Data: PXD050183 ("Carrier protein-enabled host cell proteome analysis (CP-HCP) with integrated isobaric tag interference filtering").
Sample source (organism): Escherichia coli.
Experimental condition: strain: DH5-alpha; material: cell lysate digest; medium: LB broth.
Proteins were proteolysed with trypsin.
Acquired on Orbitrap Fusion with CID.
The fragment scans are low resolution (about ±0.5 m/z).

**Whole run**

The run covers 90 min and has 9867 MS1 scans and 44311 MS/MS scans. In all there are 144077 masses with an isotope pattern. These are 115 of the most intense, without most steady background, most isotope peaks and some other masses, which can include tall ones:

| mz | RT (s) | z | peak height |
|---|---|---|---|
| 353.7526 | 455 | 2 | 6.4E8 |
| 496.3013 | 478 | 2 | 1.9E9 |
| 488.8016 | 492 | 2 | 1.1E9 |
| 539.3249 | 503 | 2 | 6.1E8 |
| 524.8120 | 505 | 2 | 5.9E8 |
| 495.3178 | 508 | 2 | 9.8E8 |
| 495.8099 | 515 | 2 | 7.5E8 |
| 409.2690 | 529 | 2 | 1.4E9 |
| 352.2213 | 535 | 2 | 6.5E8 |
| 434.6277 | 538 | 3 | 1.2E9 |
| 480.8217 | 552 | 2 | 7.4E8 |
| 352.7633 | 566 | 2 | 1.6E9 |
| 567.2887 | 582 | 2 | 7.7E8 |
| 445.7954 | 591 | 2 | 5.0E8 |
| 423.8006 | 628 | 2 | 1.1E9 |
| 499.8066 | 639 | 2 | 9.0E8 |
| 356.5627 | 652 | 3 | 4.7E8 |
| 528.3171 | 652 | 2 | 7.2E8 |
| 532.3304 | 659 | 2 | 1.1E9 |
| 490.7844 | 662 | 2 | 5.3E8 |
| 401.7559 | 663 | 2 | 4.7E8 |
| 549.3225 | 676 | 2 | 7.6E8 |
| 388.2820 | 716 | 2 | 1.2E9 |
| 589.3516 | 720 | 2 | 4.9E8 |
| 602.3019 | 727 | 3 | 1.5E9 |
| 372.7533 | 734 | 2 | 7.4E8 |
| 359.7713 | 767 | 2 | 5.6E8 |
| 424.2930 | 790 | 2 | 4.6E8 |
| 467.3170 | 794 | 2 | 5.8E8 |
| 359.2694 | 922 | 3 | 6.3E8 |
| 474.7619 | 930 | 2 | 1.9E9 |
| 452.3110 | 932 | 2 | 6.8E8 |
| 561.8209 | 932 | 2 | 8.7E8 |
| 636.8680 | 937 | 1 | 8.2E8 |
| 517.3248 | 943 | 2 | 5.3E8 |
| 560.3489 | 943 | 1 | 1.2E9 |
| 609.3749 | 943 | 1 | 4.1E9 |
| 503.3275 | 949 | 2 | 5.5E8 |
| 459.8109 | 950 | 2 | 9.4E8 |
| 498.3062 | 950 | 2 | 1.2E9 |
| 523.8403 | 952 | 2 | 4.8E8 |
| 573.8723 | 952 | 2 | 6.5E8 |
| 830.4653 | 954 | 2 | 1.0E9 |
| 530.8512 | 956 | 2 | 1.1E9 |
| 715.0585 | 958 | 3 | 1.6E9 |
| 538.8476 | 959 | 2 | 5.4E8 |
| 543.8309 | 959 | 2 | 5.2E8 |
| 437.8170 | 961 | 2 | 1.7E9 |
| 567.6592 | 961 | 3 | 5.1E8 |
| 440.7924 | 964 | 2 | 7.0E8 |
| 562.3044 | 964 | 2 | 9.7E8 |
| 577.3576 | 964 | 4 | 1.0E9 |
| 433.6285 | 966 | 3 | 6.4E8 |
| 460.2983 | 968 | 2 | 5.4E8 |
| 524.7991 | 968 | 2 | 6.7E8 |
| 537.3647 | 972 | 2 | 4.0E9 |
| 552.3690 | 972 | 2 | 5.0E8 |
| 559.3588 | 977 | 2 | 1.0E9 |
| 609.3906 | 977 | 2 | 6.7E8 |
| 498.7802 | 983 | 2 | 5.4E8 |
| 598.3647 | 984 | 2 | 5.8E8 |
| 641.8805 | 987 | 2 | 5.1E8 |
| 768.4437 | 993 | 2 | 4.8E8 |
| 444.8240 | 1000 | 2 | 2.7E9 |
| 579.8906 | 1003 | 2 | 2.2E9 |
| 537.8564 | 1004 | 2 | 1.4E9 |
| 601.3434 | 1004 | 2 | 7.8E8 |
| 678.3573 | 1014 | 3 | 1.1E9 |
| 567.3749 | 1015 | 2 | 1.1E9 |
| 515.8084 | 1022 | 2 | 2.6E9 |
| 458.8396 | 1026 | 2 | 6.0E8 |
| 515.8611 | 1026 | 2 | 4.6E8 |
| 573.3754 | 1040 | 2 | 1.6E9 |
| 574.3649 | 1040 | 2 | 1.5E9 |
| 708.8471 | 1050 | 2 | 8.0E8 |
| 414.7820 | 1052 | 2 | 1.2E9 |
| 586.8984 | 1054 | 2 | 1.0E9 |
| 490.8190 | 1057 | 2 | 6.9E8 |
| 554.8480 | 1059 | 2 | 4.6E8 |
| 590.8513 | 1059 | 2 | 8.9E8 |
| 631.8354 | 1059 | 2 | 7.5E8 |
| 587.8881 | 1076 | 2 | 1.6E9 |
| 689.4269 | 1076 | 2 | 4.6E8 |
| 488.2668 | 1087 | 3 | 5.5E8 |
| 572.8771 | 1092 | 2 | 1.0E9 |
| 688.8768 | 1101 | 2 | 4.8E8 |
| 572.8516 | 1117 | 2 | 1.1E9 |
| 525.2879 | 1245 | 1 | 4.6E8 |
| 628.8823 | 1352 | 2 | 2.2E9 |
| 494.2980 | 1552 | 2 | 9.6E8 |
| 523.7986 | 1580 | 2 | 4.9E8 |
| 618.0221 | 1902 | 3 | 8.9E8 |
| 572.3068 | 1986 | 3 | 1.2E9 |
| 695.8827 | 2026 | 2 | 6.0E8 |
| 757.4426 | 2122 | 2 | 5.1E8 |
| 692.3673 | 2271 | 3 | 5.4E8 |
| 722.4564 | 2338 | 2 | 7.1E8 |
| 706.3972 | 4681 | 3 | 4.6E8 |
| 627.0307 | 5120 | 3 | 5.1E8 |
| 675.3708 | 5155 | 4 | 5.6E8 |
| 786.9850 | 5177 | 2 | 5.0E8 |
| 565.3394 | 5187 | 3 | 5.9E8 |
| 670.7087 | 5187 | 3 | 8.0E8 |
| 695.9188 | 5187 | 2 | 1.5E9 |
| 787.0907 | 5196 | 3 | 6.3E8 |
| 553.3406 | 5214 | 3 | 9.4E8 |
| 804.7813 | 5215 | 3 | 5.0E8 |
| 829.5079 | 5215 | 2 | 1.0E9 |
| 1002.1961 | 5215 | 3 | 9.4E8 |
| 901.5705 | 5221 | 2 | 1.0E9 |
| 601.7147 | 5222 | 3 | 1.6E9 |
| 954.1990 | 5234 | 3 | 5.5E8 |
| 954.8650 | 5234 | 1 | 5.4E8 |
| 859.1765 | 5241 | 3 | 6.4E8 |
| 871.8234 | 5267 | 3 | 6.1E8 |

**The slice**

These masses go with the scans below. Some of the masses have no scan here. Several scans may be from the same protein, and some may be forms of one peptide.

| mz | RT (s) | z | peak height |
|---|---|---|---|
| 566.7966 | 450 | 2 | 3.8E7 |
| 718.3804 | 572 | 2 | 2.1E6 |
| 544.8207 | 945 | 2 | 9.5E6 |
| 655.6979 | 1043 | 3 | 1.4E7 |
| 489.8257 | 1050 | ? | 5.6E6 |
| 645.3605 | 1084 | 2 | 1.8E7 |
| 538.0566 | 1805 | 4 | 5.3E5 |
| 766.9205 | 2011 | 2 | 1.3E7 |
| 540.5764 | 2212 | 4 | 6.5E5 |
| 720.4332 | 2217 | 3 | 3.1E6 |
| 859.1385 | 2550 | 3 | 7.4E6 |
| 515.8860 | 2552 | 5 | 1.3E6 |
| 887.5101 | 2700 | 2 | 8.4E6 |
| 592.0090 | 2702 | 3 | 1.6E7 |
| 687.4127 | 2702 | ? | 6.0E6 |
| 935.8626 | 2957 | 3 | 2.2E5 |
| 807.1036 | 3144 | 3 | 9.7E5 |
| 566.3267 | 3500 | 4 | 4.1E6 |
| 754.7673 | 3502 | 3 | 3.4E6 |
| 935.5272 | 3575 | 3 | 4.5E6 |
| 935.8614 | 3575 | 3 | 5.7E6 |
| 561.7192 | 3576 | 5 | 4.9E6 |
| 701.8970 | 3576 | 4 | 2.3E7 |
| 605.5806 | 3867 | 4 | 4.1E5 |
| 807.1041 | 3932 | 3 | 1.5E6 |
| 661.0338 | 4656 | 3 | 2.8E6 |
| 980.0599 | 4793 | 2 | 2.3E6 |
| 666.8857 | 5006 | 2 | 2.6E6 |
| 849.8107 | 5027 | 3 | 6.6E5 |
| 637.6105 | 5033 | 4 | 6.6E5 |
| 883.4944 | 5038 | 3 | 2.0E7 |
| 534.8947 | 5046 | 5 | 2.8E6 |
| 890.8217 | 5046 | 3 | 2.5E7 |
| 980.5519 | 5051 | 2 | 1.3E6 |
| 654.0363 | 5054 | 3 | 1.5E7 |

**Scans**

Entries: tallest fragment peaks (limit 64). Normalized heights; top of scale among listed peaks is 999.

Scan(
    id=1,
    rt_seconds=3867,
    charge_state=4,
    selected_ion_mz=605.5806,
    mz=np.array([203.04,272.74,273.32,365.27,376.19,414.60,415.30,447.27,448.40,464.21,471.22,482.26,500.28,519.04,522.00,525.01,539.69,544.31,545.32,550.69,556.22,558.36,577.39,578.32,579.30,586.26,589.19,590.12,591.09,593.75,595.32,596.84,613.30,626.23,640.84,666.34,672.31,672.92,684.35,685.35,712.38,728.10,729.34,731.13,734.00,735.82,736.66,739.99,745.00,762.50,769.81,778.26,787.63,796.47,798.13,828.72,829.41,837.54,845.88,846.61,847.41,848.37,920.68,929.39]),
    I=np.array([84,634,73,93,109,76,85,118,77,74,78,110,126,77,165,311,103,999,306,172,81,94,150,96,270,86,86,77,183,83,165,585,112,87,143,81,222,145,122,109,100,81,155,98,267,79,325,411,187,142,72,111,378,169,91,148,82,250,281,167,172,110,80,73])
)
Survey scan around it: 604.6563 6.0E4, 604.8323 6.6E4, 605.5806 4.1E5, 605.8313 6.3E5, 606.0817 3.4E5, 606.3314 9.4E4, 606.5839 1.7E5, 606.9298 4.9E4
Peak assignments: 376.19 y(1) +K(tmt), 447.27 y(2) +A, 544.31 y(3) +P, 272.74 y(3)++, 729.34 y(5) +GQ, 414.60 y(6)++ +V, 471.22 y(7)++ +L, 522.00 y(8)++ +T, 736.66 y(12)++, 203.04 b(2) +TT, 500.28 b(5) +PSI, 613.30 b(6) +I, 684.35 b(7) +A, 847.41 b(8) +Y, 739.99 b(14)++, 796.47 b(15)++ +L, 845.88 b(16)++ +V, 712.38 y(5)-NH3, 482.26 b(5)-H2O, 595.32 b(6)-H2O, 666.34 b(7)-H2O, 829.41 b(8)-H2O, 929.39 b(18)-H2O++, 672.31 y(4) or y(11)++, 545.32 y(3) iso1, 848.37 b(8) iso1
Suggested sequence: TTPSIIAYTQDGETLVGQPAK(tmt)
Certainty: 99%

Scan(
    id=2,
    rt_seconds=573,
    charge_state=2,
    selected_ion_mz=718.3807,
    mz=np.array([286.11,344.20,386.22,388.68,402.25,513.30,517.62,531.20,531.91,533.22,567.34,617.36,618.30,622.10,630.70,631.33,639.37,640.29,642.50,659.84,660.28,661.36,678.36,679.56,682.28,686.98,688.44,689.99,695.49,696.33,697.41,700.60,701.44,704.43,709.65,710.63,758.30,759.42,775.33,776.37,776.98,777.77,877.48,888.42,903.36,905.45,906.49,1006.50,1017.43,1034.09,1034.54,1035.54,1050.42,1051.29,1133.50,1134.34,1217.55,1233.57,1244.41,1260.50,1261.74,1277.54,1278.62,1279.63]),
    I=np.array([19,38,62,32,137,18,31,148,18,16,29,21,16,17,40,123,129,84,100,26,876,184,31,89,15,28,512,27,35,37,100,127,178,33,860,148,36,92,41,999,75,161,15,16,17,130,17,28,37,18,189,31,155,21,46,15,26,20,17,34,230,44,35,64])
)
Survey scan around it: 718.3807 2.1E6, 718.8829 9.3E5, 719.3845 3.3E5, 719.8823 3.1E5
Peak assignments: 402.25 y(3) +VQR, 531.20 y(4) +E, 660.28 y(5) +E, 775.33 y(6) +D, 1050.42 y(8) +FQ, 386.22 b(1) +(tmt)-R, 661.36 b(3) +FQ, 776.37 b(4) +D, 905.45 b(5) +E, 1034.54 b(6) +E, 1133.50 b(7) +V, 1261.74 b(8) +Q, 631.33 b(8)++, 759.42 b(4)-NH3, 888.42 b(5)-NH3, 1017.43 b(6)-NH3, 1006.50 a(6), 1233.57 a(8), 709.65 prec-H2O++, 906.49 b(5) iso1, 1035.54 b(6) iso1, 1051.29 y(8) iso1, 1134.34 b(7) iso1
Suggested sequence: (tmt)-RFQDEEVQR
Certainty: 99%

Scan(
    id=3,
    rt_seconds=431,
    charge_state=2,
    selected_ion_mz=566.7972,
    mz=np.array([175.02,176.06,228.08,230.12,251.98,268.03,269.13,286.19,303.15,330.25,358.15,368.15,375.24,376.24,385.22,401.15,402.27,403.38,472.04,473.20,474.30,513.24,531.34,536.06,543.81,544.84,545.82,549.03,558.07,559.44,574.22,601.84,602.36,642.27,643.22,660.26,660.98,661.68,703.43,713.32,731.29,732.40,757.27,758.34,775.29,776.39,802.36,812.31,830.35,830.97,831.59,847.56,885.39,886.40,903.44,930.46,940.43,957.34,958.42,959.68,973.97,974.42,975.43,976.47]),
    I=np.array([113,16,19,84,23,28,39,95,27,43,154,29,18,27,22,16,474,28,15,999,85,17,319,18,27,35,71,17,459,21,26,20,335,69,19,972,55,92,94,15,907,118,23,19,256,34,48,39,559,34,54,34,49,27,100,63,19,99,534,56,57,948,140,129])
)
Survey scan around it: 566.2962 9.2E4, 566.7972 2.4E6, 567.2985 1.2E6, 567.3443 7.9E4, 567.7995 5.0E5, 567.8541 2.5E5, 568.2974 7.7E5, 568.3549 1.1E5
Against scan 2, this peptide measures about 303.17 Da lighter. Shared peaks include that scan's y(3), y(4), y(5) and y(6). Shifted by that mass: scan 2's b(3) to 358.15 (b(1) here), b(4) to 473.20 (b(2) here), b(5) to 602.36 (b(3) here), b(6) to 731.29 (b(4) here), b(7) to 830.35 (b(5) here).
Peak assignments: 175.02 y(1) +R, 303.15 y(2) +Q, 402.27 y(3) +V, 531.34 y(4) +E, 660.26 y(5) +E, 775.29 y(6) +D, 358.15 b(1) +(tmt)-Q, 473.20 b(2) +D, 602.36 b(3) +E, 731.29 b(4) +E, 830.35 b(5) +V, 958.42 b(6) +Q, 286.19 y(2)-NH3, 385.22 y(3)-NH3, 513.24 y(4)-H2O, 642.27 y(5)-H2O, 757.27 y(6)-H2O, 713.32 b(4)-H2O, 812.31 b(5)-H2O, 940.43 b(6)-H2O, 330.25 a(1), 574.22 a(3), 802.36 a(5), 930.46 a(6), 558.07 prec-H2O++, 403.38 y(3) iso1, 474.30 b(2) iso1, 732.40 b(4) iso1, 776.39 y(6) iso1
Suggested sequence: (tmt)-QDEEVQR
Certainty: 99%

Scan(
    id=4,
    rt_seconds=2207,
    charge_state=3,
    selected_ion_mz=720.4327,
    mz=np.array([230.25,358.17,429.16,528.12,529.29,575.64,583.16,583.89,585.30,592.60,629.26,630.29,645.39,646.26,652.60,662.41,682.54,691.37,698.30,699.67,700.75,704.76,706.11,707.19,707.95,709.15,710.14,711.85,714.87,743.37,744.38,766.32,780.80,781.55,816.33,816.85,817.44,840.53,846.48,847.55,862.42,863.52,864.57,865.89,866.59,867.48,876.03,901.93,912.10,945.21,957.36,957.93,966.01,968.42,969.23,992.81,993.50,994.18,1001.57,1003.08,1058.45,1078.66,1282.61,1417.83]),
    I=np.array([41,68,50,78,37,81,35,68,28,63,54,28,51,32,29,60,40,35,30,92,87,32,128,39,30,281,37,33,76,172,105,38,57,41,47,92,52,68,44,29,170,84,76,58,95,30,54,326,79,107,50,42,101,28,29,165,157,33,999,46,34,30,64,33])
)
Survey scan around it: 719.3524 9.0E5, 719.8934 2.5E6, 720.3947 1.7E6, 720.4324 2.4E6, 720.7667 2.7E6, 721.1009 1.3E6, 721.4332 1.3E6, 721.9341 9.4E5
Peak assignments: 645.39 y(3) +IK(tmt)R, 863.52 y(5) +FA, 709.15 y(10)++, 816.85 y(12)++ +TN, 865.89 y(13)++ +V, 901.93 y(14)++ +A, 358.17 b(1) +(tmt)-Q, 429.16 b(2) +A, 629.26 b(4) +VT, 743.37 b(5) +N, 840.53 b(6) +P, 968.42 b(7) +Q, 992.81 b(14)++, 846.48 y(5)-NH3, 630.29 b(4) iso1, 744.38 b(5) iso1, 847.55 y(5)-NH3 iso1
Suggested sequence: (tmt)-QAVTNPQNTLFAIK(tmt)R
Certainty: 99%

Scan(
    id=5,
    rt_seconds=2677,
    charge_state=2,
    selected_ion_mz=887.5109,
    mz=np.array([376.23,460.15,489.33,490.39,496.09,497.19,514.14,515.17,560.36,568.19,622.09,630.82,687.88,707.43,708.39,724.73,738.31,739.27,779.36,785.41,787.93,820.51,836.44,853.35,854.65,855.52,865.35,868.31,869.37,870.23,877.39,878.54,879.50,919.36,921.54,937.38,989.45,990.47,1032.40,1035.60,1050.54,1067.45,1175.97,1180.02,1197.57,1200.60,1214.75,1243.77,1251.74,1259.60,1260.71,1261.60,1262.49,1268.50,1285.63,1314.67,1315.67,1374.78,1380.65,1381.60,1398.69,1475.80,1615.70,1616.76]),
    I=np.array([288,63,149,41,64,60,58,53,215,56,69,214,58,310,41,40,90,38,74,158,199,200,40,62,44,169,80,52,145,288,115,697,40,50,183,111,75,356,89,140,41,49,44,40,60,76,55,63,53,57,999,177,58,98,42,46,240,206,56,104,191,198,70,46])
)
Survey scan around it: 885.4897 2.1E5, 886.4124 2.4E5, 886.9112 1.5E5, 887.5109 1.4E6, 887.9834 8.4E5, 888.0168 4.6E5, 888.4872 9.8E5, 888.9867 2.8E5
Peak assignments: 376.23 y(1) +K(tmt), 489.33 y(2) +I, 560.36 y(3) +A, 707.43 y(4) +F, 820.51 y(5) +L, 921.54 y(6) +T, 1035.60 y(7) +N, 1260.71 y(9) +PQ, 630.82 y(9)++, 1374.78 y(10) +N, 687.88 y(10)++, 1475.80 y(11) +T, 738.31 y(11)++, 787.93 y(12)++ +V, 514.14 b(5), 853.35 b(8) +PQN, 1067.45 b(10) +TL, 1285.63 b(12) +FA, 1398.69 b(13) +I, 1243.77 y(9)-NH3, 496.09 b(5)-H2O, 836.44 b(8)-NH3, 937.38 b(9)-NH3, 1050.54 b(10)-NH3, 1197.57 b(11)-NH3, 1268.50 b(12)-NH3, 1380.65 b(13)-H2O, 1381.60 b(13)-NH3, 878.54 prec-H2O++, 490.39 y(2) iso1, 708.39 y(4) iso1, 1261.60 y(9) iso1
Suggested sequence: QAVTNPQNTLFAIK(tmt)
Certainty: 99%

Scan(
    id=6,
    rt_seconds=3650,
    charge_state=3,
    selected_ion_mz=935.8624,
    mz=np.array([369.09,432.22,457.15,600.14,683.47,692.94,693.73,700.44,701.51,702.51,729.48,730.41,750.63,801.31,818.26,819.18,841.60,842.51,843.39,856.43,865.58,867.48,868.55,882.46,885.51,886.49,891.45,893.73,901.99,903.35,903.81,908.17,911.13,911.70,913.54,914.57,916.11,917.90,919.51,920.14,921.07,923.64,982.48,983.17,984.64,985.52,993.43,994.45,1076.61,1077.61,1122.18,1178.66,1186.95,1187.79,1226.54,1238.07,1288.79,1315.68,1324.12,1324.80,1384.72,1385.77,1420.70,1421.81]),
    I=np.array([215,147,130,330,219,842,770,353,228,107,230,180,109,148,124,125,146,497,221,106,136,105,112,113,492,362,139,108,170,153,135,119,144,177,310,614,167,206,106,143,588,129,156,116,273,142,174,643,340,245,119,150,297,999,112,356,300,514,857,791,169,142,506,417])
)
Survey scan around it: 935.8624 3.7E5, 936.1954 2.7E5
Peak assignments: 700.44 y(4), 885.51 y(6) +GQ, 984.64 y(7) +V, 600.14 y(9)++ +TL, 1384.72 y(11) +GE, 692.94 y(11)++, 750.63 y(12)++ +D, 982.48 y(16)++, 1238.07 y(21)++, 432.22 b(2) +(tmt)-TT, 729.48 b(5) +PSI, 842.51 b(6) +I, 913.54 b(7) +A, 1076.61 b(8) +Y, 1420.70 b(11) +TQD, 911.13 b(15)++, 1315.68 b(21)++, 683.47 y(4)-NH3, 867.48 y(6)-H2O, 868.55 y(6)-NH3, 901.99 b(15)-H2O++, 843.39 b(6) iso1, 985.52 y(7) iso1, 1077.61 b(8) iso1, 1385.77 y(11) iso1, 1421.81 b(11) iso1
Suggested sequence: (tmt)-TTPSIIAYTQDGETLVGQPAK(tmt)R as its M+1 isotope
Certainty: 80%
Competing matches: (tmt)-TTPSIIAYTQ(deam)DGETLVGQPAK(tmt)R (prob. 10%); another sequence or form (prob. 10%)

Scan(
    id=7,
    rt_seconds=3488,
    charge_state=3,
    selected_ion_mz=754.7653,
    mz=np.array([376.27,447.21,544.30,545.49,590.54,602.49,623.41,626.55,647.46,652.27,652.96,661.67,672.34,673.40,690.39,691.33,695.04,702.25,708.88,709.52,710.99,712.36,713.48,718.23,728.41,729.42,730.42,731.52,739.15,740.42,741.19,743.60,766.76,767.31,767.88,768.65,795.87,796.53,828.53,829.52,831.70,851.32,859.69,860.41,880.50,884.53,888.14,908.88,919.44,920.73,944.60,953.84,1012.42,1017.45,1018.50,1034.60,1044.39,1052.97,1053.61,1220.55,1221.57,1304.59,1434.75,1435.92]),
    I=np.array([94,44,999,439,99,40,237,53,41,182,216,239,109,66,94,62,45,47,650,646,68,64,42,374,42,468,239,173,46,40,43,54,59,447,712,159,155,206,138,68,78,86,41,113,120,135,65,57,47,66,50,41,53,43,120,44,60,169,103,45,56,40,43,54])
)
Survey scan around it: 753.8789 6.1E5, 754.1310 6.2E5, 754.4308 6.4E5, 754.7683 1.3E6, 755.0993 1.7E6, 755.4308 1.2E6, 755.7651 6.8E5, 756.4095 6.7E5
Compared with scan 1, the neutral mass is about 157.02 Da lighter. Shared peaks include that scan's y(1), y(2), y(3) and y(5). Moved by the same mass, divided by the ion's charge: that scan's b(8) to 690.39 (b(4) here), b(14)++ to 661.67 (b(10)++ here), b(15)++ to 718.23 (b(11)++ here).
Peak assignments: 376.27 y(1) +K(tmt), 447.21 y(2) +A, 544.30 y(3) +P, 729.42 y(5) +GQ, 828.53 y(6) +V, 690.39 b(4), 919.44 b(6) +TQ, 1034.60 b(7) +D, 1220.55 b(9) +GE, 661.67 b(10)++ +T, 1434.75 b(11) +L, 718.23 b(11)++, 767.88 b(12)++ +V, 795.87 b(13)++ +G, 860.41 b(14)++ +Q, 712.36 y(5)-NH3, 1017.45 b(7)-NH3, 1304.59 b(10)-NH3, 652.27 b(10)-H2O++, 708.88 b(11)-H2O++, 672.34 y(4) or y(11)++, 545.49 y(3) iso1, 730.42 y(5) iso1, 829.52 y(6) iso1
Suggested sequence: (tmt)-IIAYTQDGETLVGQPAK(tmt)
Certainty: 99%

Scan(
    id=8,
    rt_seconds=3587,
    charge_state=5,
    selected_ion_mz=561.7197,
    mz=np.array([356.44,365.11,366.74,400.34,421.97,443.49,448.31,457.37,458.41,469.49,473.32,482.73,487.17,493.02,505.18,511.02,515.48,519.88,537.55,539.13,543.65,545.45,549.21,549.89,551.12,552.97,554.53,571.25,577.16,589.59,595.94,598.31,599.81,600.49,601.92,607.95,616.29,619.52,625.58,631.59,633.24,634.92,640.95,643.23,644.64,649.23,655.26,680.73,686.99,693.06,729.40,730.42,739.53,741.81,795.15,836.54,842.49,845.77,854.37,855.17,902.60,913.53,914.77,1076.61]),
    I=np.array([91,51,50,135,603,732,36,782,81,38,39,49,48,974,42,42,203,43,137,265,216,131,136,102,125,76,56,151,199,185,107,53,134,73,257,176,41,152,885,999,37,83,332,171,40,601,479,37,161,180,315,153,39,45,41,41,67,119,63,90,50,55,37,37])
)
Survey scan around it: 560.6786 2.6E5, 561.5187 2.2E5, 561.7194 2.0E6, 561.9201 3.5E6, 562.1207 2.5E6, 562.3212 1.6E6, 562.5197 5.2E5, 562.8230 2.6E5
Peak assignments: 443.49 y(6)++, 493.02 y(7)++ +V, 599.81 y(9)++ +TL, 543.65 y(13)+++, 577.16 y(14)+++ +T, 631.59 y(15)+++ +Y, 655.26 y(16)+++ +A, 616.29 b(4), 729.40 b(5) +I, 842.49 b(6) +I, 421.97 b(6)++, 913.53 b(7) +A, 457.37 b(7)++, 1076.61 b(8) +Y, 739.53 b(12)++, 598.31 b(4)-H2O, 693.06 y(11)++ or y(17)+++, 730.42 b(5) iso1
Suggested sequence: (tmt)-TTPSIIAYTQDGETLVGQPAK(tmt)R
Certainty: 99%

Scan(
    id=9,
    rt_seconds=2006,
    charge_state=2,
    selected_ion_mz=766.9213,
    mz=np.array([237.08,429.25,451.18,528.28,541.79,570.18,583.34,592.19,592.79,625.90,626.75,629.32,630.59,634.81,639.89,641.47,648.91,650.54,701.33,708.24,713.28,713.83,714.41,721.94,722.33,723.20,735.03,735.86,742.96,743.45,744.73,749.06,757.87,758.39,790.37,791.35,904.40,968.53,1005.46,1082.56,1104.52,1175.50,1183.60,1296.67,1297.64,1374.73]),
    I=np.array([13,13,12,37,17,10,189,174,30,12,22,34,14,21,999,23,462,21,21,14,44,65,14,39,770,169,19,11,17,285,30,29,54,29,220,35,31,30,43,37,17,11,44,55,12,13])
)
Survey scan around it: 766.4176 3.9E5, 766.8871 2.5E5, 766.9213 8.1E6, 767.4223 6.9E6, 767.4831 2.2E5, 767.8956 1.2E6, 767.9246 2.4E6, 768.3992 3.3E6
Relative to scan 4, the neutral mass is about 626.45 Da lighter. Recurring here: scan 4's b(2), b(4), b(5) and b(7). Shifted by that mass: scan 4's y(5) to 237.08 (y(2) here).
Peak assignments: 237.08 y(2) +FA, 451.18 y(4) +TL, 790.37 y(7) +PQN, 904.40 y(8) +N, 1005.46 y(9) +T, 429.25 b(2) +(tmt)-QA, 528.28 b(3) +V, 629.32 b(4) +T, 743.45 b(5) +N, 968.53 b(7) +PQ, 1082.56 b(8) +N, 1183.60 b(9) +T, 1296.67 b(10) +L, 757.87 prec-H2O++, 791.35 y(7) iso1, 1297.64 b(10) iso1
Suggested sequence: (tmt)-QAVTNPQNTLFA
Certainty: 99%

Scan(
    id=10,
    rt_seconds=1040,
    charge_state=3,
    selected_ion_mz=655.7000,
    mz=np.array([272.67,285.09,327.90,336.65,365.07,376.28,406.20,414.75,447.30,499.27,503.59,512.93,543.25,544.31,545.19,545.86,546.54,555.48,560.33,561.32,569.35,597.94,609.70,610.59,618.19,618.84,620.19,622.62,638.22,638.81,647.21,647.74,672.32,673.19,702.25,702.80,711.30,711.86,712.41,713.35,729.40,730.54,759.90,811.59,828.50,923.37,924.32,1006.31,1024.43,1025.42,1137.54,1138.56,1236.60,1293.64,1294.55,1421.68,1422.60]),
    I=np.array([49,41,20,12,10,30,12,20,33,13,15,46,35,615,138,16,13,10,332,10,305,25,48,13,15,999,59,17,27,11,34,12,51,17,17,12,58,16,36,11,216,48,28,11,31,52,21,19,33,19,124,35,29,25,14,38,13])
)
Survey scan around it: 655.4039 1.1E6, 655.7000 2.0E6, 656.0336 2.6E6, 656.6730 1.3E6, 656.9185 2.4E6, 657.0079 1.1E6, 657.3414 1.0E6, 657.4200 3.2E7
Against scan 7, this peptide measures about 297.20 Da lighter. Recurring here: that scan's y(1), y(2), y(3), y(5) and y(6). Shifted by that mass, divided by the ion's charge: that scan's b(9) to 923.37 (b(6) here), b(11) to 1137.54 (b(8) here), b(11)++ to 569.35 (b(8)++ here), b(12)++ to 618.84 (b(9)++ here), b(13)++ to 647.21 (b(10)++ here).
Peak assignments: 376.28 y(1) +K(tmt), 447.30 y(2) +A, 544.31 y(3) +P, 272.67 y(3)++, 729.40 y(5) +GQ, 828.50 y(6) +V, 414.75 y(6)++, 923.37 b(6), 1024.43 b(7) +T, 1137.54 b(8) +L, 569.35 b(8)++, 1236.60 b(9) +V, 618.84 b(9)++, 1293.64 b(10) +G, 647.21 b(10)++, 1421.68 b(11) +Q, 711.30 b(11)++, 759.90 b(12)++ +P, 560.33 b(8)-H2O++, 609.70 b(9)-H2O++, 638.22 b(10)-H2O++, 545.19 y(3) iso1, 730.54 y(5) iso1, 924.32 b(6) iso1, 1025.42 b(7) iso1, 1138.56 b(8) iso1, 1294.55 b(10) iso1, 1422.60 b(11) iso1
Suggested sequence: (tmt)-YTQDGETLVGQPAK(tmt)
Certainty: 99%

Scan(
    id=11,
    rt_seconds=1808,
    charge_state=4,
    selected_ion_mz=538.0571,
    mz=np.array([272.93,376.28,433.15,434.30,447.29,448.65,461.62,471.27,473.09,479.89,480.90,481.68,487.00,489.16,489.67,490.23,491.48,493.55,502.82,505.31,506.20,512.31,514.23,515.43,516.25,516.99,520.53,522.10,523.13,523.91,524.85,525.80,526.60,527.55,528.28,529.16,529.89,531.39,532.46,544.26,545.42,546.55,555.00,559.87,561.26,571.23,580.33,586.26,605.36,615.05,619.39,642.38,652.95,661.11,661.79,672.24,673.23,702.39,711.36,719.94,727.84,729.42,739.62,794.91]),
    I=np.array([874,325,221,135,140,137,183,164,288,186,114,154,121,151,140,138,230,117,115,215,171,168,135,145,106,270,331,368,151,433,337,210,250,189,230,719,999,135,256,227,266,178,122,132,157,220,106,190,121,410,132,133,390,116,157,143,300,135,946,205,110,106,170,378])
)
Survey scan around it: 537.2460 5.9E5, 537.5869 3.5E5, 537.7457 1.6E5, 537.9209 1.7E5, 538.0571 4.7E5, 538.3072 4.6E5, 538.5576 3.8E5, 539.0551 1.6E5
Compared with scan 7, the neutral mass is about 113.07 Da lighter. The peaks in common include that scan's y(1), y(2), y(3) and y(5). Shifted by that mass, divided by the ion's charge: scan 7's b(13)++ to 739.62 (b(12)++ here).
Peak assignments: 376.28 y(1) +K(tmt), 447.29 y(2) +A, 544.26 y(3) +P, 272.93 y(3)++, 729.42 y(5) +GQ, 522.10 y(8)++ +TLV, 615.05 y(10)++ +GE, 739.62 b(12)++, 672.24 y(4) or y(11)++, 711.36 b(11)++ or y(5)-H2O
Suggested sequence: (tmt)-IAYTQDGETLVGQPAK(tmt)
Certainty: 99%

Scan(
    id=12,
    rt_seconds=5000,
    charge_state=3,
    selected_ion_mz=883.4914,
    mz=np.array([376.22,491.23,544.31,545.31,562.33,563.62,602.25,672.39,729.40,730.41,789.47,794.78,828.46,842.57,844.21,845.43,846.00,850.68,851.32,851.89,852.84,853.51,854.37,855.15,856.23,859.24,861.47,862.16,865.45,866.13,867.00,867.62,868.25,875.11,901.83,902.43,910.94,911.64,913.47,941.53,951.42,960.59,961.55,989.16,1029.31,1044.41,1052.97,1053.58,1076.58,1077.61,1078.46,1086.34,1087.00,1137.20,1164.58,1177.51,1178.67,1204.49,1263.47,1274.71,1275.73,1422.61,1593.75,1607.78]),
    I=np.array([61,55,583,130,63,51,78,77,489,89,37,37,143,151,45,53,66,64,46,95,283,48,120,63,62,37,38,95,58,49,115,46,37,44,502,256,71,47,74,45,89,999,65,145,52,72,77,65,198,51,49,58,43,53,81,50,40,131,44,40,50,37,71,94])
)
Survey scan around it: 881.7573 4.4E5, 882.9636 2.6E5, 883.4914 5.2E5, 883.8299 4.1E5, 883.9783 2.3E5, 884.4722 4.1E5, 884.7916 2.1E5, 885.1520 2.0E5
Relative to scan 1, the neutral mass is about 229.16 Da heavier. Recurring here: that scan's y(1) and y(3). Shifted by that mass, divided by the ion's charge: scan 1's b(6) to 842.57, b(7) to 913.47, b(8) to 1076.58, b(14)++ to 854.37, b(15)++ to 910.94.
Peak assignments: 376.22 y(1) +K(tmt), 544.31 y(3) +PA, 828.46 y(6) +VGQ, 941.53 y(7) +L, 842.57 b(6), 913.47 b(7) +A, 1076.58 b(8) +Y, 1177.51 b(9) +T, 854.37 b(14)++, 910.94 b(15)++ +L, 989.16 b(17)++ +VG, 1052.97 b(18)++ +Q, 1137.20 b(20)++ +PA, 845.43 b(14)-H2O++, 901.83 b(15)-H2O++, 729.40 y(5) or b(5), 951.42 b(16)-H2O++ or y(16)-H2O++, 960.59 y(16)++ or b(16)++, 545.31 y(3) iso1, 1077.61 b(8) iso1, 1178.67 b(9) iso1
Suggested sequence: (tmt)-TTPSIIAYTQDGETLVGQPAK(tmt)
Certainty: 99%

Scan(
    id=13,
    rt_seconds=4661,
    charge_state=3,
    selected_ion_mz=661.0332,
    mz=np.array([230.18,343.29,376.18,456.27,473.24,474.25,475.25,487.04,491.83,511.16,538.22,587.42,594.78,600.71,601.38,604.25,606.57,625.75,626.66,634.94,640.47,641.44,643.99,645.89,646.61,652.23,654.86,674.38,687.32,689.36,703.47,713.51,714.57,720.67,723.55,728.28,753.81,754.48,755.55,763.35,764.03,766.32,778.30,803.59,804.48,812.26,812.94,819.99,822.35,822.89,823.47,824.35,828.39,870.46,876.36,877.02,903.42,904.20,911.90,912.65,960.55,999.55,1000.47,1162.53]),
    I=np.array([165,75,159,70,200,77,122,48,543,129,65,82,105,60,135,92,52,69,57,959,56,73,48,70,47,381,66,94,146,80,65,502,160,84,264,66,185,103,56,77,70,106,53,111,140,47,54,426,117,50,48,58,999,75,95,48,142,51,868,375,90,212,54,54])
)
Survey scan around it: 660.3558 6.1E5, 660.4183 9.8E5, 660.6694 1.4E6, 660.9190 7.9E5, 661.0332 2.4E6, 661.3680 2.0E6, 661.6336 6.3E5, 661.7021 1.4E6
Peak assignments: -
Suggested sequence: no peptide assigned

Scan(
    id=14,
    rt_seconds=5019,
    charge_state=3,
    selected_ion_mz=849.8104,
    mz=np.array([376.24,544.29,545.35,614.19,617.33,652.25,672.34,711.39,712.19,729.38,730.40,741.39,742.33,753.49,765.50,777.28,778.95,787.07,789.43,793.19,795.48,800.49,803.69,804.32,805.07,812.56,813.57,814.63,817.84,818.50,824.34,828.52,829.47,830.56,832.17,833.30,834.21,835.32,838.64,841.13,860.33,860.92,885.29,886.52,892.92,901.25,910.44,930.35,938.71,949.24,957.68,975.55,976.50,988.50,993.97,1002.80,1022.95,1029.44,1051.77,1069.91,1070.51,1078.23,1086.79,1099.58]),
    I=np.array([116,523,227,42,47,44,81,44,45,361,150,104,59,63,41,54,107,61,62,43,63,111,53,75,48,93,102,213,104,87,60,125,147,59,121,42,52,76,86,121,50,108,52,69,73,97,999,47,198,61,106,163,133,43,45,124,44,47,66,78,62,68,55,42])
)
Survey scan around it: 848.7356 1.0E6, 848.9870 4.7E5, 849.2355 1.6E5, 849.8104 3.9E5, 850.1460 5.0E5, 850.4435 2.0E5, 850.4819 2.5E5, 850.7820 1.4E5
Against scan 12, the neutral mass is about 101.04 Da lighter. Shared peaks include scan 12's y(1), y(3) and y(6). Moved by the same mass, divided by the ion's charge: that scan's b(6) to 741.39 (b(5) here), b(7) to 812.56 (b(6) here), b(8) to 975.55 (b(7) here), b(17)++ to 938.71 (b(16)++ here), b(18)++ to 1002.80 (b(17)++ here).
Peak assignments: 376.24 y(1) +K(tmt), 544.29 y(3) +PA, 729.38 y(5) +GQ, 828.52 y(6) +V, 787.07 y(13)++, 741.39 b(5), 812.56 b(6) +A, 975.55 b(7) +Y, 753.49 b(12)++, 860.92 b(14)++ +TL, 910.44 b(15)++ +V, 938.71 b(16)++ +G, 1002.80 b(17)++ +Q, 711.39 y(5)-H2O, 672.34 y(4) or y(11)++, 545.35 y(3) iso1, 730.40 y(5) iso1, 742.33 b(5) iso1
Suggested sequence: (tmt)-TPSIIAYTQDGETLVGQPAK(tmt)
Certainty: 90%

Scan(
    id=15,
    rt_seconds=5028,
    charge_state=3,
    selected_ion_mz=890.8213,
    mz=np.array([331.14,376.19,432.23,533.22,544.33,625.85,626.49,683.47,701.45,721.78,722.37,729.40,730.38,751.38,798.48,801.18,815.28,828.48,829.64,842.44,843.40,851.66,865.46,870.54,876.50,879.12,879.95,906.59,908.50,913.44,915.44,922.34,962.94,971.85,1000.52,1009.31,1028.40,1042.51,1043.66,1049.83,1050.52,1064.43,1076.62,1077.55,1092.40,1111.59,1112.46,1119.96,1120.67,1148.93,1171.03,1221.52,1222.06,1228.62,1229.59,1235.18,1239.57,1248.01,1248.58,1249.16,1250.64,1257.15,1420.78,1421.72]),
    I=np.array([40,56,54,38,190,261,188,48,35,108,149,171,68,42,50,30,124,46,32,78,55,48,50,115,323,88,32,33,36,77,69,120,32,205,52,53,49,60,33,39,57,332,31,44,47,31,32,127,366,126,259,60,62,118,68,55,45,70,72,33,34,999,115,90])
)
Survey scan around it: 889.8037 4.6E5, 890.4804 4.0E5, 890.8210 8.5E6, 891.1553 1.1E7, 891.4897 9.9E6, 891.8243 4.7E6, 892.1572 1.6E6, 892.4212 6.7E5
Against scan 12, this peptide measures about 21.99 Da heavier. The peaks in common include scan 12's b(6), b(8), y(1), y(3) and y(6). Shifted by that mass, divided by the ion's charge: scan 12's b(14)++ to 865.46, b(15)++ to 922.34, b(18)++ to 1064.43.
Peak assignments: 376.19 y(1) +K(tmt), 544.33 y(3) +PA, 828.48 y(6) +VGQ, 1250.64 y(10), 625.85 y(10)++, 683.47 y(11)++ +D, 879.12 y(14)++ +YTQ, 1119.96 y(19)++, 1171.03 y(20)++ +T, 331.14 b(1) +(tmt)-T, 432.23 b(2) +T, 842.44 b(6), 1076.62 b(8) +AY, 1420.78 b(11) +TQD, 815.28 b(13)++ +GE(na), 865.46 b(14)++ +T, 922.34 b(15)++ +L, 1064.43 b(18)++ +VGQ, 870.54 y(14)-H2O++, 701.45 a(5), 729.40 y(5) or b(5), 971.85 y(16)++ or b(16)++, 1421.72 b(11) iso1
Suggested sequence: (tmt)-TTPSIIAYTQDGETLVGQPAK(tmt) with a sodium ion in place of a proton (+21.982 Da); the site is not settled
Certainty: 90%

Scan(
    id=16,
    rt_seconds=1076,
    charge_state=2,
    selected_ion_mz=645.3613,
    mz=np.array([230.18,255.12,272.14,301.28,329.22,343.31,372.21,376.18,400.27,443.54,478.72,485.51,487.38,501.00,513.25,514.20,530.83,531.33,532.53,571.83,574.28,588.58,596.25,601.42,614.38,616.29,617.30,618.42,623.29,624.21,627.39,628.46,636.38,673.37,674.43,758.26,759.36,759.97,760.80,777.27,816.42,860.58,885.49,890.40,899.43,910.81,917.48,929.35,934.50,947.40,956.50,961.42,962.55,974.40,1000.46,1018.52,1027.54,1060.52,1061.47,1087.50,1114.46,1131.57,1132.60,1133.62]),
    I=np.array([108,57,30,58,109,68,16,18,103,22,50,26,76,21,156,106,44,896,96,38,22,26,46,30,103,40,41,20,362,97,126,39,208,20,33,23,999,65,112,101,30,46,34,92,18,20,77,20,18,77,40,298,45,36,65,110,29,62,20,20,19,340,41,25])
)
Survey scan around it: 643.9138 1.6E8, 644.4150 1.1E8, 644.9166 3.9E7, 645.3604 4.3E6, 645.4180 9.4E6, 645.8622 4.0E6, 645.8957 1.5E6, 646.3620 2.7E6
Peak assignments: 272.14 y(2) +PR, 531.33 y(5) +GTT, 777.27 y(7) +MD, 890.40 y(8) +I, 961.42 y(9) +A, 329.22 b(1) +(tmt)-V, 400.27 b(2) +A, 759.36 b(5) +IMD, 816.42 b(6) +G, 917.48 b(7) +T, 1018.52 b(8) +T, 255.12 y(2)-NH3, 627.39 b(4)-NH3, 899.43 b(7)-H2O, 1000.46 b(8)-H2O, 301.28 a(1), 372.21 a(2), 616.29 a(4), 513.25 b(3) or y(5)-H2O, 636.38 prec-H2O++, 628.46 b(4)-NH3 iso1, 962.55 y(9) iso1
Suggested sequence: (tmt)-VAIMDGTTPR
Certainty: 99%

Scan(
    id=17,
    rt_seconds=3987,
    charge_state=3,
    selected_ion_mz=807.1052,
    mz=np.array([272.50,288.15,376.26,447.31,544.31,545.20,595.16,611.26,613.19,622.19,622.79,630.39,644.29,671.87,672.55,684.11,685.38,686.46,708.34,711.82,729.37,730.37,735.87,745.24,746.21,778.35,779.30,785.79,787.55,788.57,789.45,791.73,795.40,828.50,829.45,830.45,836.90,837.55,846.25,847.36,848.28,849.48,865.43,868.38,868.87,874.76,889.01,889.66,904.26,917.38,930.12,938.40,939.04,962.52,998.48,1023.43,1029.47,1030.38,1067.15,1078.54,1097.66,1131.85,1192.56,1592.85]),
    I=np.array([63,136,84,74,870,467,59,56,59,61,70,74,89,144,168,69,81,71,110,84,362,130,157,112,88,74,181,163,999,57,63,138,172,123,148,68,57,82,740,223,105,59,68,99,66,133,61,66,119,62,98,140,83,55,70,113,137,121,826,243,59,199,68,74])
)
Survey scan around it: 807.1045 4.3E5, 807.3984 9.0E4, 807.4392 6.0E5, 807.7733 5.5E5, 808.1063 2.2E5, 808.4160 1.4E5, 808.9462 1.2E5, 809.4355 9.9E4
The same neutral mass as scan 1, at another charge, but 2 min later. Shared peaks include that scan's b(6), b(16)++, y(1), y(2), y(3) and y(5).
Peak assignments: 376.26 y(1) +K(tmt), 447.31 y(2) +A, 544.31 y(3) +P, 729.37 y(5) +GQ, 828.50 y(6) +V, 672.55 y(11)++, 868.38 y(14)++ +YTQ, 904.26 y(15)++ +A, 613.19 b(6), 846.25 b(16)++, 874.76 b(17)++ +G, 938.40 b(18)++ +Q, 829.45 b(8)-H2O, 836.90 b(16)-H2O++, 865.43 b(17)-H2O++, 730.37 y(5) iso1, 830.45 b(8)-H2O iso1
Suggested sequence: TTPSIIAYTQDGETLVGQPAK(tmt)
Certainty: 90%

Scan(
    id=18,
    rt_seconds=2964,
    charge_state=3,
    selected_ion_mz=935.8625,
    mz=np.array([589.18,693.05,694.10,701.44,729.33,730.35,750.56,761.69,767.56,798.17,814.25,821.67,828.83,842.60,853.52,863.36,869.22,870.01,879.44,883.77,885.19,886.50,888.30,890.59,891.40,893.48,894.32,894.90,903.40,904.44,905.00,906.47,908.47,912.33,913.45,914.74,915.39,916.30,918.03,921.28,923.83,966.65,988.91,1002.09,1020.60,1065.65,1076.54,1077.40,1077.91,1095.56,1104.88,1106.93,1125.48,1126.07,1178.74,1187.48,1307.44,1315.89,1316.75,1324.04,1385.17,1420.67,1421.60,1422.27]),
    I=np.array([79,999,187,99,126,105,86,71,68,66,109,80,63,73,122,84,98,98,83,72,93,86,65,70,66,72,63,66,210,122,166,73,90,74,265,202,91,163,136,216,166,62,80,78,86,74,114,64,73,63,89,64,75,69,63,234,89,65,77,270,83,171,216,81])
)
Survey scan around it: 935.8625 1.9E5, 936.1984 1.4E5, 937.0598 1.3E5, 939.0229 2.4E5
Peak assignments: 693.05 y(11)++, 750.56 y(12)++ +D, 814.25 y(13)++ +Q, 1095.56 y(18)++, 1187.48 y(20)++ +PS, 729.33 b(5), 913.45 b(7) +IA, 1076.54 b(8) +Y, 1420.67 b(11) +TQD, 988.91 b(17)++, 1315.89 b(21)++, 1077.40 b(8) iso1
Suggested sequence: (tmt)-TTPSIIAYTQDGETLVGQPAK(tmt)R as its M+1 isotope
Certainty: 98%

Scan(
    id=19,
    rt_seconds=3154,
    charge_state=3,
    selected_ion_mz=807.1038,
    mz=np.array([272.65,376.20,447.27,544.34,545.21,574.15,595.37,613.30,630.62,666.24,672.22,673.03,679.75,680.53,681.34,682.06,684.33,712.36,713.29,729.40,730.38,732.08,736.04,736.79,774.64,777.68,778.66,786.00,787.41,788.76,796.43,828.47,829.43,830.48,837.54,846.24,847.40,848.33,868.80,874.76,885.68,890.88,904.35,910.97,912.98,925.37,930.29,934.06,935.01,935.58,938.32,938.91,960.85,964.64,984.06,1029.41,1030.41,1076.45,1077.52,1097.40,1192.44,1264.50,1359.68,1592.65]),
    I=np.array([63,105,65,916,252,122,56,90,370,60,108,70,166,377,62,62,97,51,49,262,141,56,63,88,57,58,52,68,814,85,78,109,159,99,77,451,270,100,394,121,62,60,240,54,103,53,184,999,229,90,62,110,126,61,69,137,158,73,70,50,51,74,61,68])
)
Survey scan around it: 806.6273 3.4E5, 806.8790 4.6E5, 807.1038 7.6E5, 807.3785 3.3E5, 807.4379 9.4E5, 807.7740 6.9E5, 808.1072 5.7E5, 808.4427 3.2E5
The same neutral mass as scan 1, at another charge, but 12 min earlier. The peaks in common include that scan's b(15)++, b(16)++, y(1), y(2), y(3), y(3)++, y(5) and y(12)++.
Peak assignments: 376.20 y(1) +K(tmt), 447.27 y(2) +A, 544.34 y(3) +P, 272.65 y(3)++, 729.40 y(5) +GQ, 828.47 y(6) +V, 736.79 y(12)++, 868.80 y(14)++ +YT, 904.35 y(15)++ +A, 960.85 y(16)++ +I, 613.30 b(6), 684.33 b(7) +A, 1076.45 b(10) +YTQ, 796.43 b(15)++, 846.24 b(16)++ +V, 874.76 b(17)++ +G, 938.91 b(18)++ +Q, 712.36 y(5)-NH3, 595.37 b(6)-H2O, 829.43 b(8)-H2O, 1359.68 b(13)-H2O, 680.53 b(13)-H2O++, 672.22 y(11)++ or y(4), 787.41 y(13)++ or b(15)-H2O++, 545.21 y(3) iso1, 730.38 y(5) iso1, 830.48 b(8)-H2O iso1
Suggested sequence: TTPSIIAYTQDGETLVGQPAK(tmt)
Certainty: 99%

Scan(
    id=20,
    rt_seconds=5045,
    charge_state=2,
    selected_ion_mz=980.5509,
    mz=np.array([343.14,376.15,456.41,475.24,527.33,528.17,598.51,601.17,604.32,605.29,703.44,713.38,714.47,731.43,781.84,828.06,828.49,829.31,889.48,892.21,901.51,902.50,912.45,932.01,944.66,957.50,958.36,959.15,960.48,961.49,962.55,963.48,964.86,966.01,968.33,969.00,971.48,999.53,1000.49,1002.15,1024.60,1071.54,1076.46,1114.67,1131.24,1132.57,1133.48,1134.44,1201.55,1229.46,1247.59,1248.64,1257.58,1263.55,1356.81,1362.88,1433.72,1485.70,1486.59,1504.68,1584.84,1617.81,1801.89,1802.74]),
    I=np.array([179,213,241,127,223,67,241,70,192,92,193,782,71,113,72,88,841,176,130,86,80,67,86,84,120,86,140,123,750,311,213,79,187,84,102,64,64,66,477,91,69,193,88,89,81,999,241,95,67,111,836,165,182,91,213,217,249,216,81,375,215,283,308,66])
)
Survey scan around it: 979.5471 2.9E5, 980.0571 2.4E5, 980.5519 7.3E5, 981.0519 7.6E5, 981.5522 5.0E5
Peak assignments: 376.15 y(1) +K(tmt), 475.24 y(2) +V, 604.32 y(3) +E, 703.44 y(4) +V, 889.48 y(5) +W, 960.48 y(6) +A, 1132.57 y(8) +GD, 1247.59 y(9) +N(deam), 1433.72 y(11) +AD, 1504.68 y(12) +A, 1617.81 y(13) +I, 343.14 b(1) +(tmt)-I, 456.41 b(2) +I, 527.33 b(3) +A, 598.51 b(4) +A, 713.38 b(5) +D, 828.49 b(6) +N(deam), 1000.49 b(8) +GD, 1071.54 b(9) +A, 1257.58 b(10) +W, 1356.81 b(11) +V, 1485.70 b(12) +E, 1584.84 b(13) +V, 1114.67 y(8)-H2O, 971.48 prec-H2O++, 528.17 b(3) iso1, 605.29 y(3) iso1, 714.47 b(5) iso1, 829.31 b(6) iso1, 961.49 y(6) iso1, 1133.48 y(8) iso1, 1248.64 y(9) iso1, 1486.59 b(12) iso1
Suggested sequence: (tmt)-IIAADN(deam)GDAWVEVK(tmt)
Certainty: 99%

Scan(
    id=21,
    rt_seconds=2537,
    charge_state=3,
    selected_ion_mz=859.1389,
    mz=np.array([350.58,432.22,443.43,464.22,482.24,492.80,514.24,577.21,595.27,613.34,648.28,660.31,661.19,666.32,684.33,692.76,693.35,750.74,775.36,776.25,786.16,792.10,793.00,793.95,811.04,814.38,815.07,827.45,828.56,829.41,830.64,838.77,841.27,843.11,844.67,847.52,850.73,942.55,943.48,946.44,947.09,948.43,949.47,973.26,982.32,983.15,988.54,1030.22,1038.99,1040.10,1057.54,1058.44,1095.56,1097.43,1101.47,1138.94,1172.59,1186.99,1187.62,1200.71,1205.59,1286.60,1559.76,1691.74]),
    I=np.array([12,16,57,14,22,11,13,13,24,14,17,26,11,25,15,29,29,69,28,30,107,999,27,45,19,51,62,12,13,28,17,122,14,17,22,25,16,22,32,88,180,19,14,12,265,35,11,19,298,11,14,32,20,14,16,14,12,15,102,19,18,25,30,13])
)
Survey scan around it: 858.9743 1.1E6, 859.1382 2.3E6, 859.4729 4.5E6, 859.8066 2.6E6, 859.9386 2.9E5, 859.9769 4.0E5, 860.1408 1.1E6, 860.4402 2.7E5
Relative to scan 17, the neutral mass is about 156.10 Da heavier. Shifted by that mass, divided by the ion's charge: that scan's y(11)++ to 750.74 (y(12)++ here), y(14)++ to 946.44 (y(15)++ here), y(15)++ to 982.32 (y(16)++ here).
Peak assignments: 443.43 y(6)++, 750.74 y(12)++, 814.38 y(13)++ +Q, 946.44 y(15)++ +YT, 982.32 y(16)++ +A, 1038.99 y(17)++ +I, 1095.56 y(18)++ +I, 1187.62 y(20)++ +PS, 792.10 y(20)+++, 847.52 b(8), 482.24 b(5)-H2O, 595.27 b(6)-H2O, 666.32 b(7)-H2O, 829.41 b(8)-H2O, 1058.44 b(10)-H2O, 786.16 y(20)-H2O+++ or y(20)-NH3+++
Suggested sequence: TTPSIIAYTQDGETLVGQPAK(tmt)R
Certainty: 99%

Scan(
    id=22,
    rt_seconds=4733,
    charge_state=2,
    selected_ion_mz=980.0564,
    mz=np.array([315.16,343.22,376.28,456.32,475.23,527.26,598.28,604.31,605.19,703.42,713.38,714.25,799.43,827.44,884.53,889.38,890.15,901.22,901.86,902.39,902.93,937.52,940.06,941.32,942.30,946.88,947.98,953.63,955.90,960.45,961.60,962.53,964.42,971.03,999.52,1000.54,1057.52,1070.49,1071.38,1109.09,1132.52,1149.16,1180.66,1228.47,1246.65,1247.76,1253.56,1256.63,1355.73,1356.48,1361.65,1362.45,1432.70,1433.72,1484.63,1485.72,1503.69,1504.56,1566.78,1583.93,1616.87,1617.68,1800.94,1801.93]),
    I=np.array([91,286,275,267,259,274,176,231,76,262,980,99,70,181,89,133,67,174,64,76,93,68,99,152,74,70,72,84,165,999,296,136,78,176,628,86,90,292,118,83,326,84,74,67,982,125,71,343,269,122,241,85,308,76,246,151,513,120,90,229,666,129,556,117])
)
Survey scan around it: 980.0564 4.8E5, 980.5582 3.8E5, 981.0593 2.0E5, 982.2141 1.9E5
Compared with scan 20, the neutral mass is about 0.99 Da lighter. Shared peaks include that scan's b(5), y(1), y(2), y(3), y(4), y(5), y(6) and y(8).
Peak assignments: 376.28 y(1) +K(tmt), 475.23 y(2) +V, 604.31 y(3) +E, 703.42 y(4) +V, 889.38 y(5) +W, 960.45 y(6) +A, 1132.52 y(8) +GD, 1246.65 y(9) +N, 1361.65 y(10) +D, 1432.70 y(11) +A, 1503.69 y(12) +A, 1616.87 y(13) +I, 343.22 b(1) +(tmt)-I, 456.32 b(2) +I, 527.26 b(3) +A, 598.28 b(4) +A, 713.38 b(5) +D, 827.44 b(6) +N, 884.53 b(7) +G, 999.52 b(8) +D, 1070.49 b(9) +A, 1256.63 b(10) +W, 1355.73 b(11) +V, 1484.63 b(12) +E, 1583.93 b(13) +V, 1057.52 y(7)-H2O, 1566.78 b(13)-NH3, 315.16 a(1), 799.43 a(6), 971.03 prec-H2O++, 605.19 y(3) iso1, 714.25 b(5) iso1, 961.60 y(6) iso1, 1000.54 b(8) iso1, 1071.38 b(9) iso1, 1247.76 y(9) iso1, 1362.45 y(10) iso1, 1433.72 y(11) iso1, 1504.56 y(12) iso1, 1617.68 y(13) iso1
Suggested sequence: (tmt)-IIAADNGDAWVEVK(tmt)
Certainty: 99%

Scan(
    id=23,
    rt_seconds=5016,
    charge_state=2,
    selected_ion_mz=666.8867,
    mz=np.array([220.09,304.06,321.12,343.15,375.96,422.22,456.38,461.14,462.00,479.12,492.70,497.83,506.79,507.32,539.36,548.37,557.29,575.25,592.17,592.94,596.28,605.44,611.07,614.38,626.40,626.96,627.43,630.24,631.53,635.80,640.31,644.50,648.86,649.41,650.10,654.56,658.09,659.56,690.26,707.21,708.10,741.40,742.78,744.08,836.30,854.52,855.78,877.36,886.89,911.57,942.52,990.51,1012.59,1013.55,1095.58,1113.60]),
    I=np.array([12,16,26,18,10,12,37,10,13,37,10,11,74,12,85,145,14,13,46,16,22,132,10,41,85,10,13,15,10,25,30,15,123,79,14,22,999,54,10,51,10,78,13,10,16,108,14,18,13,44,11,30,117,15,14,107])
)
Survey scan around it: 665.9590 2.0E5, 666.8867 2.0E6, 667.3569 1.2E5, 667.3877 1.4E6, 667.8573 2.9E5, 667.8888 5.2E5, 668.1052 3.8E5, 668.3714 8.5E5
Peak assignments: 321.12 y(3) +TNS, 479.12 y(5) +GT, 592.17 y(6) +L, 707.21 y(7) +D, 990.51 y(10) +IGI, 456.38 b(2) +(tmt)-II, 626.40 b(4) +GI, 741.40 b(5) +D, 854.52 b(6) +L, 911.57 b(7) +G, 1012.59 b(8) +T, 1113.60 b(9) +T, 658.09 prec-H2O++, 708.10 y(7) iso1, 1013.55 b(8) iso1
Suggested sequence: (tmt)-IIGIDLGTTNS
Certainty: 99%

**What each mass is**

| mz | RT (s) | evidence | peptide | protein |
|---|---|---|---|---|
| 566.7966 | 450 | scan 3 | (tmt)-QDEEVQR | dnaK |
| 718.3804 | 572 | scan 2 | (tmt)-RFQDEEVQR | dnaK |
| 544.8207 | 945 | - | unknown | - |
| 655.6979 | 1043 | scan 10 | (tmt)-YTQDGETLVGQPAK(tmt) | dnaK |
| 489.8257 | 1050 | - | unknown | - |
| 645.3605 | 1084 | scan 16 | (tmt)-VAIMDGTTPR | dnaK |
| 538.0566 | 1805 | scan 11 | (tmt)-IAYTQDGETLVGQPAK(tmt) | dnaK |
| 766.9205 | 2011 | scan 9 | (tmt)-QAVTNPQNTLFA | dnaK |
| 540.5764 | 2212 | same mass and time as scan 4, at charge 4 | (tmt)-QAVTNPQNTLFAIK(tmt)R | dnaK |
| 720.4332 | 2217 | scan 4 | (tmt)-QAVTNPQNTLFAIK(tmt)R | dnaK |
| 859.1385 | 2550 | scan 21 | TTPSIIAYTQDGETLVGQPAK(tmt)R | dnaK |
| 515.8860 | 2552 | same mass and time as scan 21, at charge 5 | TTPSIIAYTQDGETLVGQPAK(tmt)R | dnaK |
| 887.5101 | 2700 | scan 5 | QAVTNPQNTLFAIK(tmt) | dnaK |
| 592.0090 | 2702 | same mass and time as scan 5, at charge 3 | QAVTNPQNTLFAIK(tmt) | dnaK |
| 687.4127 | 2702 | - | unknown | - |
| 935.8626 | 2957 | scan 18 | (tmt)-TTPSIIAYTQDGETLVGQPAK(tmt)R as its M+1 isotope | dnaK |
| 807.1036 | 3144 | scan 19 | TTPSIIAYTQDGETLVGQPAK(tmt) | dnaK |
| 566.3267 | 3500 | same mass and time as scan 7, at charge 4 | (tmt)-IIAYTQDGETLVGQPAK(tmt) | dnaK |
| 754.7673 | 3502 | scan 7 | (tmt)-IIAYTQDGETLVGQPAK(tmt) | dnaK |
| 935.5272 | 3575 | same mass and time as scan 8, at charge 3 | (tmt)-TTPSIIAYTQDGETLVGQPAK(tmt)R | dnaK |
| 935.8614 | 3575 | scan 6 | (tmt)-TTPSIIAYTQDGETLVGQPAK(tmt)R as its M+1 isotope (uncertain) | dnaK |
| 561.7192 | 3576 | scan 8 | (tmt)-TTPSIIAYTQDGETLVGQPAK(tmt)R | dnaK |
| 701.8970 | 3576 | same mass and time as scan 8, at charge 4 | (tmt)-TTPSIIAYTQDGETLVGQPAK(tmt)R | dnaK |
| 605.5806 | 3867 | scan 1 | TTPSIIAYTQDGETLVGQPAK(tmt) | dnaK |
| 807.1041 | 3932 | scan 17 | TTPSIIAYTQDGETLVGQPAK(tmt) | dnaK |
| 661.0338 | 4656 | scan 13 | unknown | - |
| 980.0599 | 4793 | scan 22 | (tmt)-IIAADNGDAWVEVK(tmt) | dnaK |
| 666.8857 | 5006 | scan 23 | (tmt)-IIGIDLGTTNS | dnaK |
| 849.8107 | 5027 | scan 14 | (tmt)-TPSIIAYTQDGETLVGQPAK(tmt) | dnaK |
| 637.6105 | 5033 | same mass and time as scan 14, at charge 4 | (tmt)-TPSIIAYTQDGETLVGQPAK(tmt) | dnaK |
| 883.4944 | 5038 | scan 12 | (tmt)-TTPSIIAYTQDGETLVGQPAK(tmt) | dnaK |
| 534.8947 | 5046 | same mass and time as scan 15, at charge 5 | (tmt)-TTPSIIAYTQDGETLVGQPAK(tmt) plus a sodium ion in place of a proton (+21.982 Da), site not determined | dnaK |
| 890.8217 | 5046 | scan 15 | (tmt)-TTPSIIAYTQDGETLVGQPAK(tmt) and a sodium ion in place of a proton (+21.982 Da), position not fixed by the fragments | dnaK |
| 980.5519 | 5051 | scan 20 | (tmt)-IIAADN(deam)GDAWVEVK(tmt) | dnaK |
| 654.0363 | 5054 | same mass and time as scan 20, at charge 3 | (tmt)-IIAADN(deam)GDAWVEVK(tmt) | dnaK |

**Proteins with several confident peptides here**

- Scans 1, 2, 3, 4, 5, 6, 7, 8, 9, 10, 11, 12, 14, 15, 16, 17, 18, 19, 20, 21, 22 and 23: 14 peptides of Chaperone protein DnaK (dnaK, P0A6Z0). These scans cover residues 4-14, 16-25, 35-71, 76-84 and 93-106 of its 638 residues.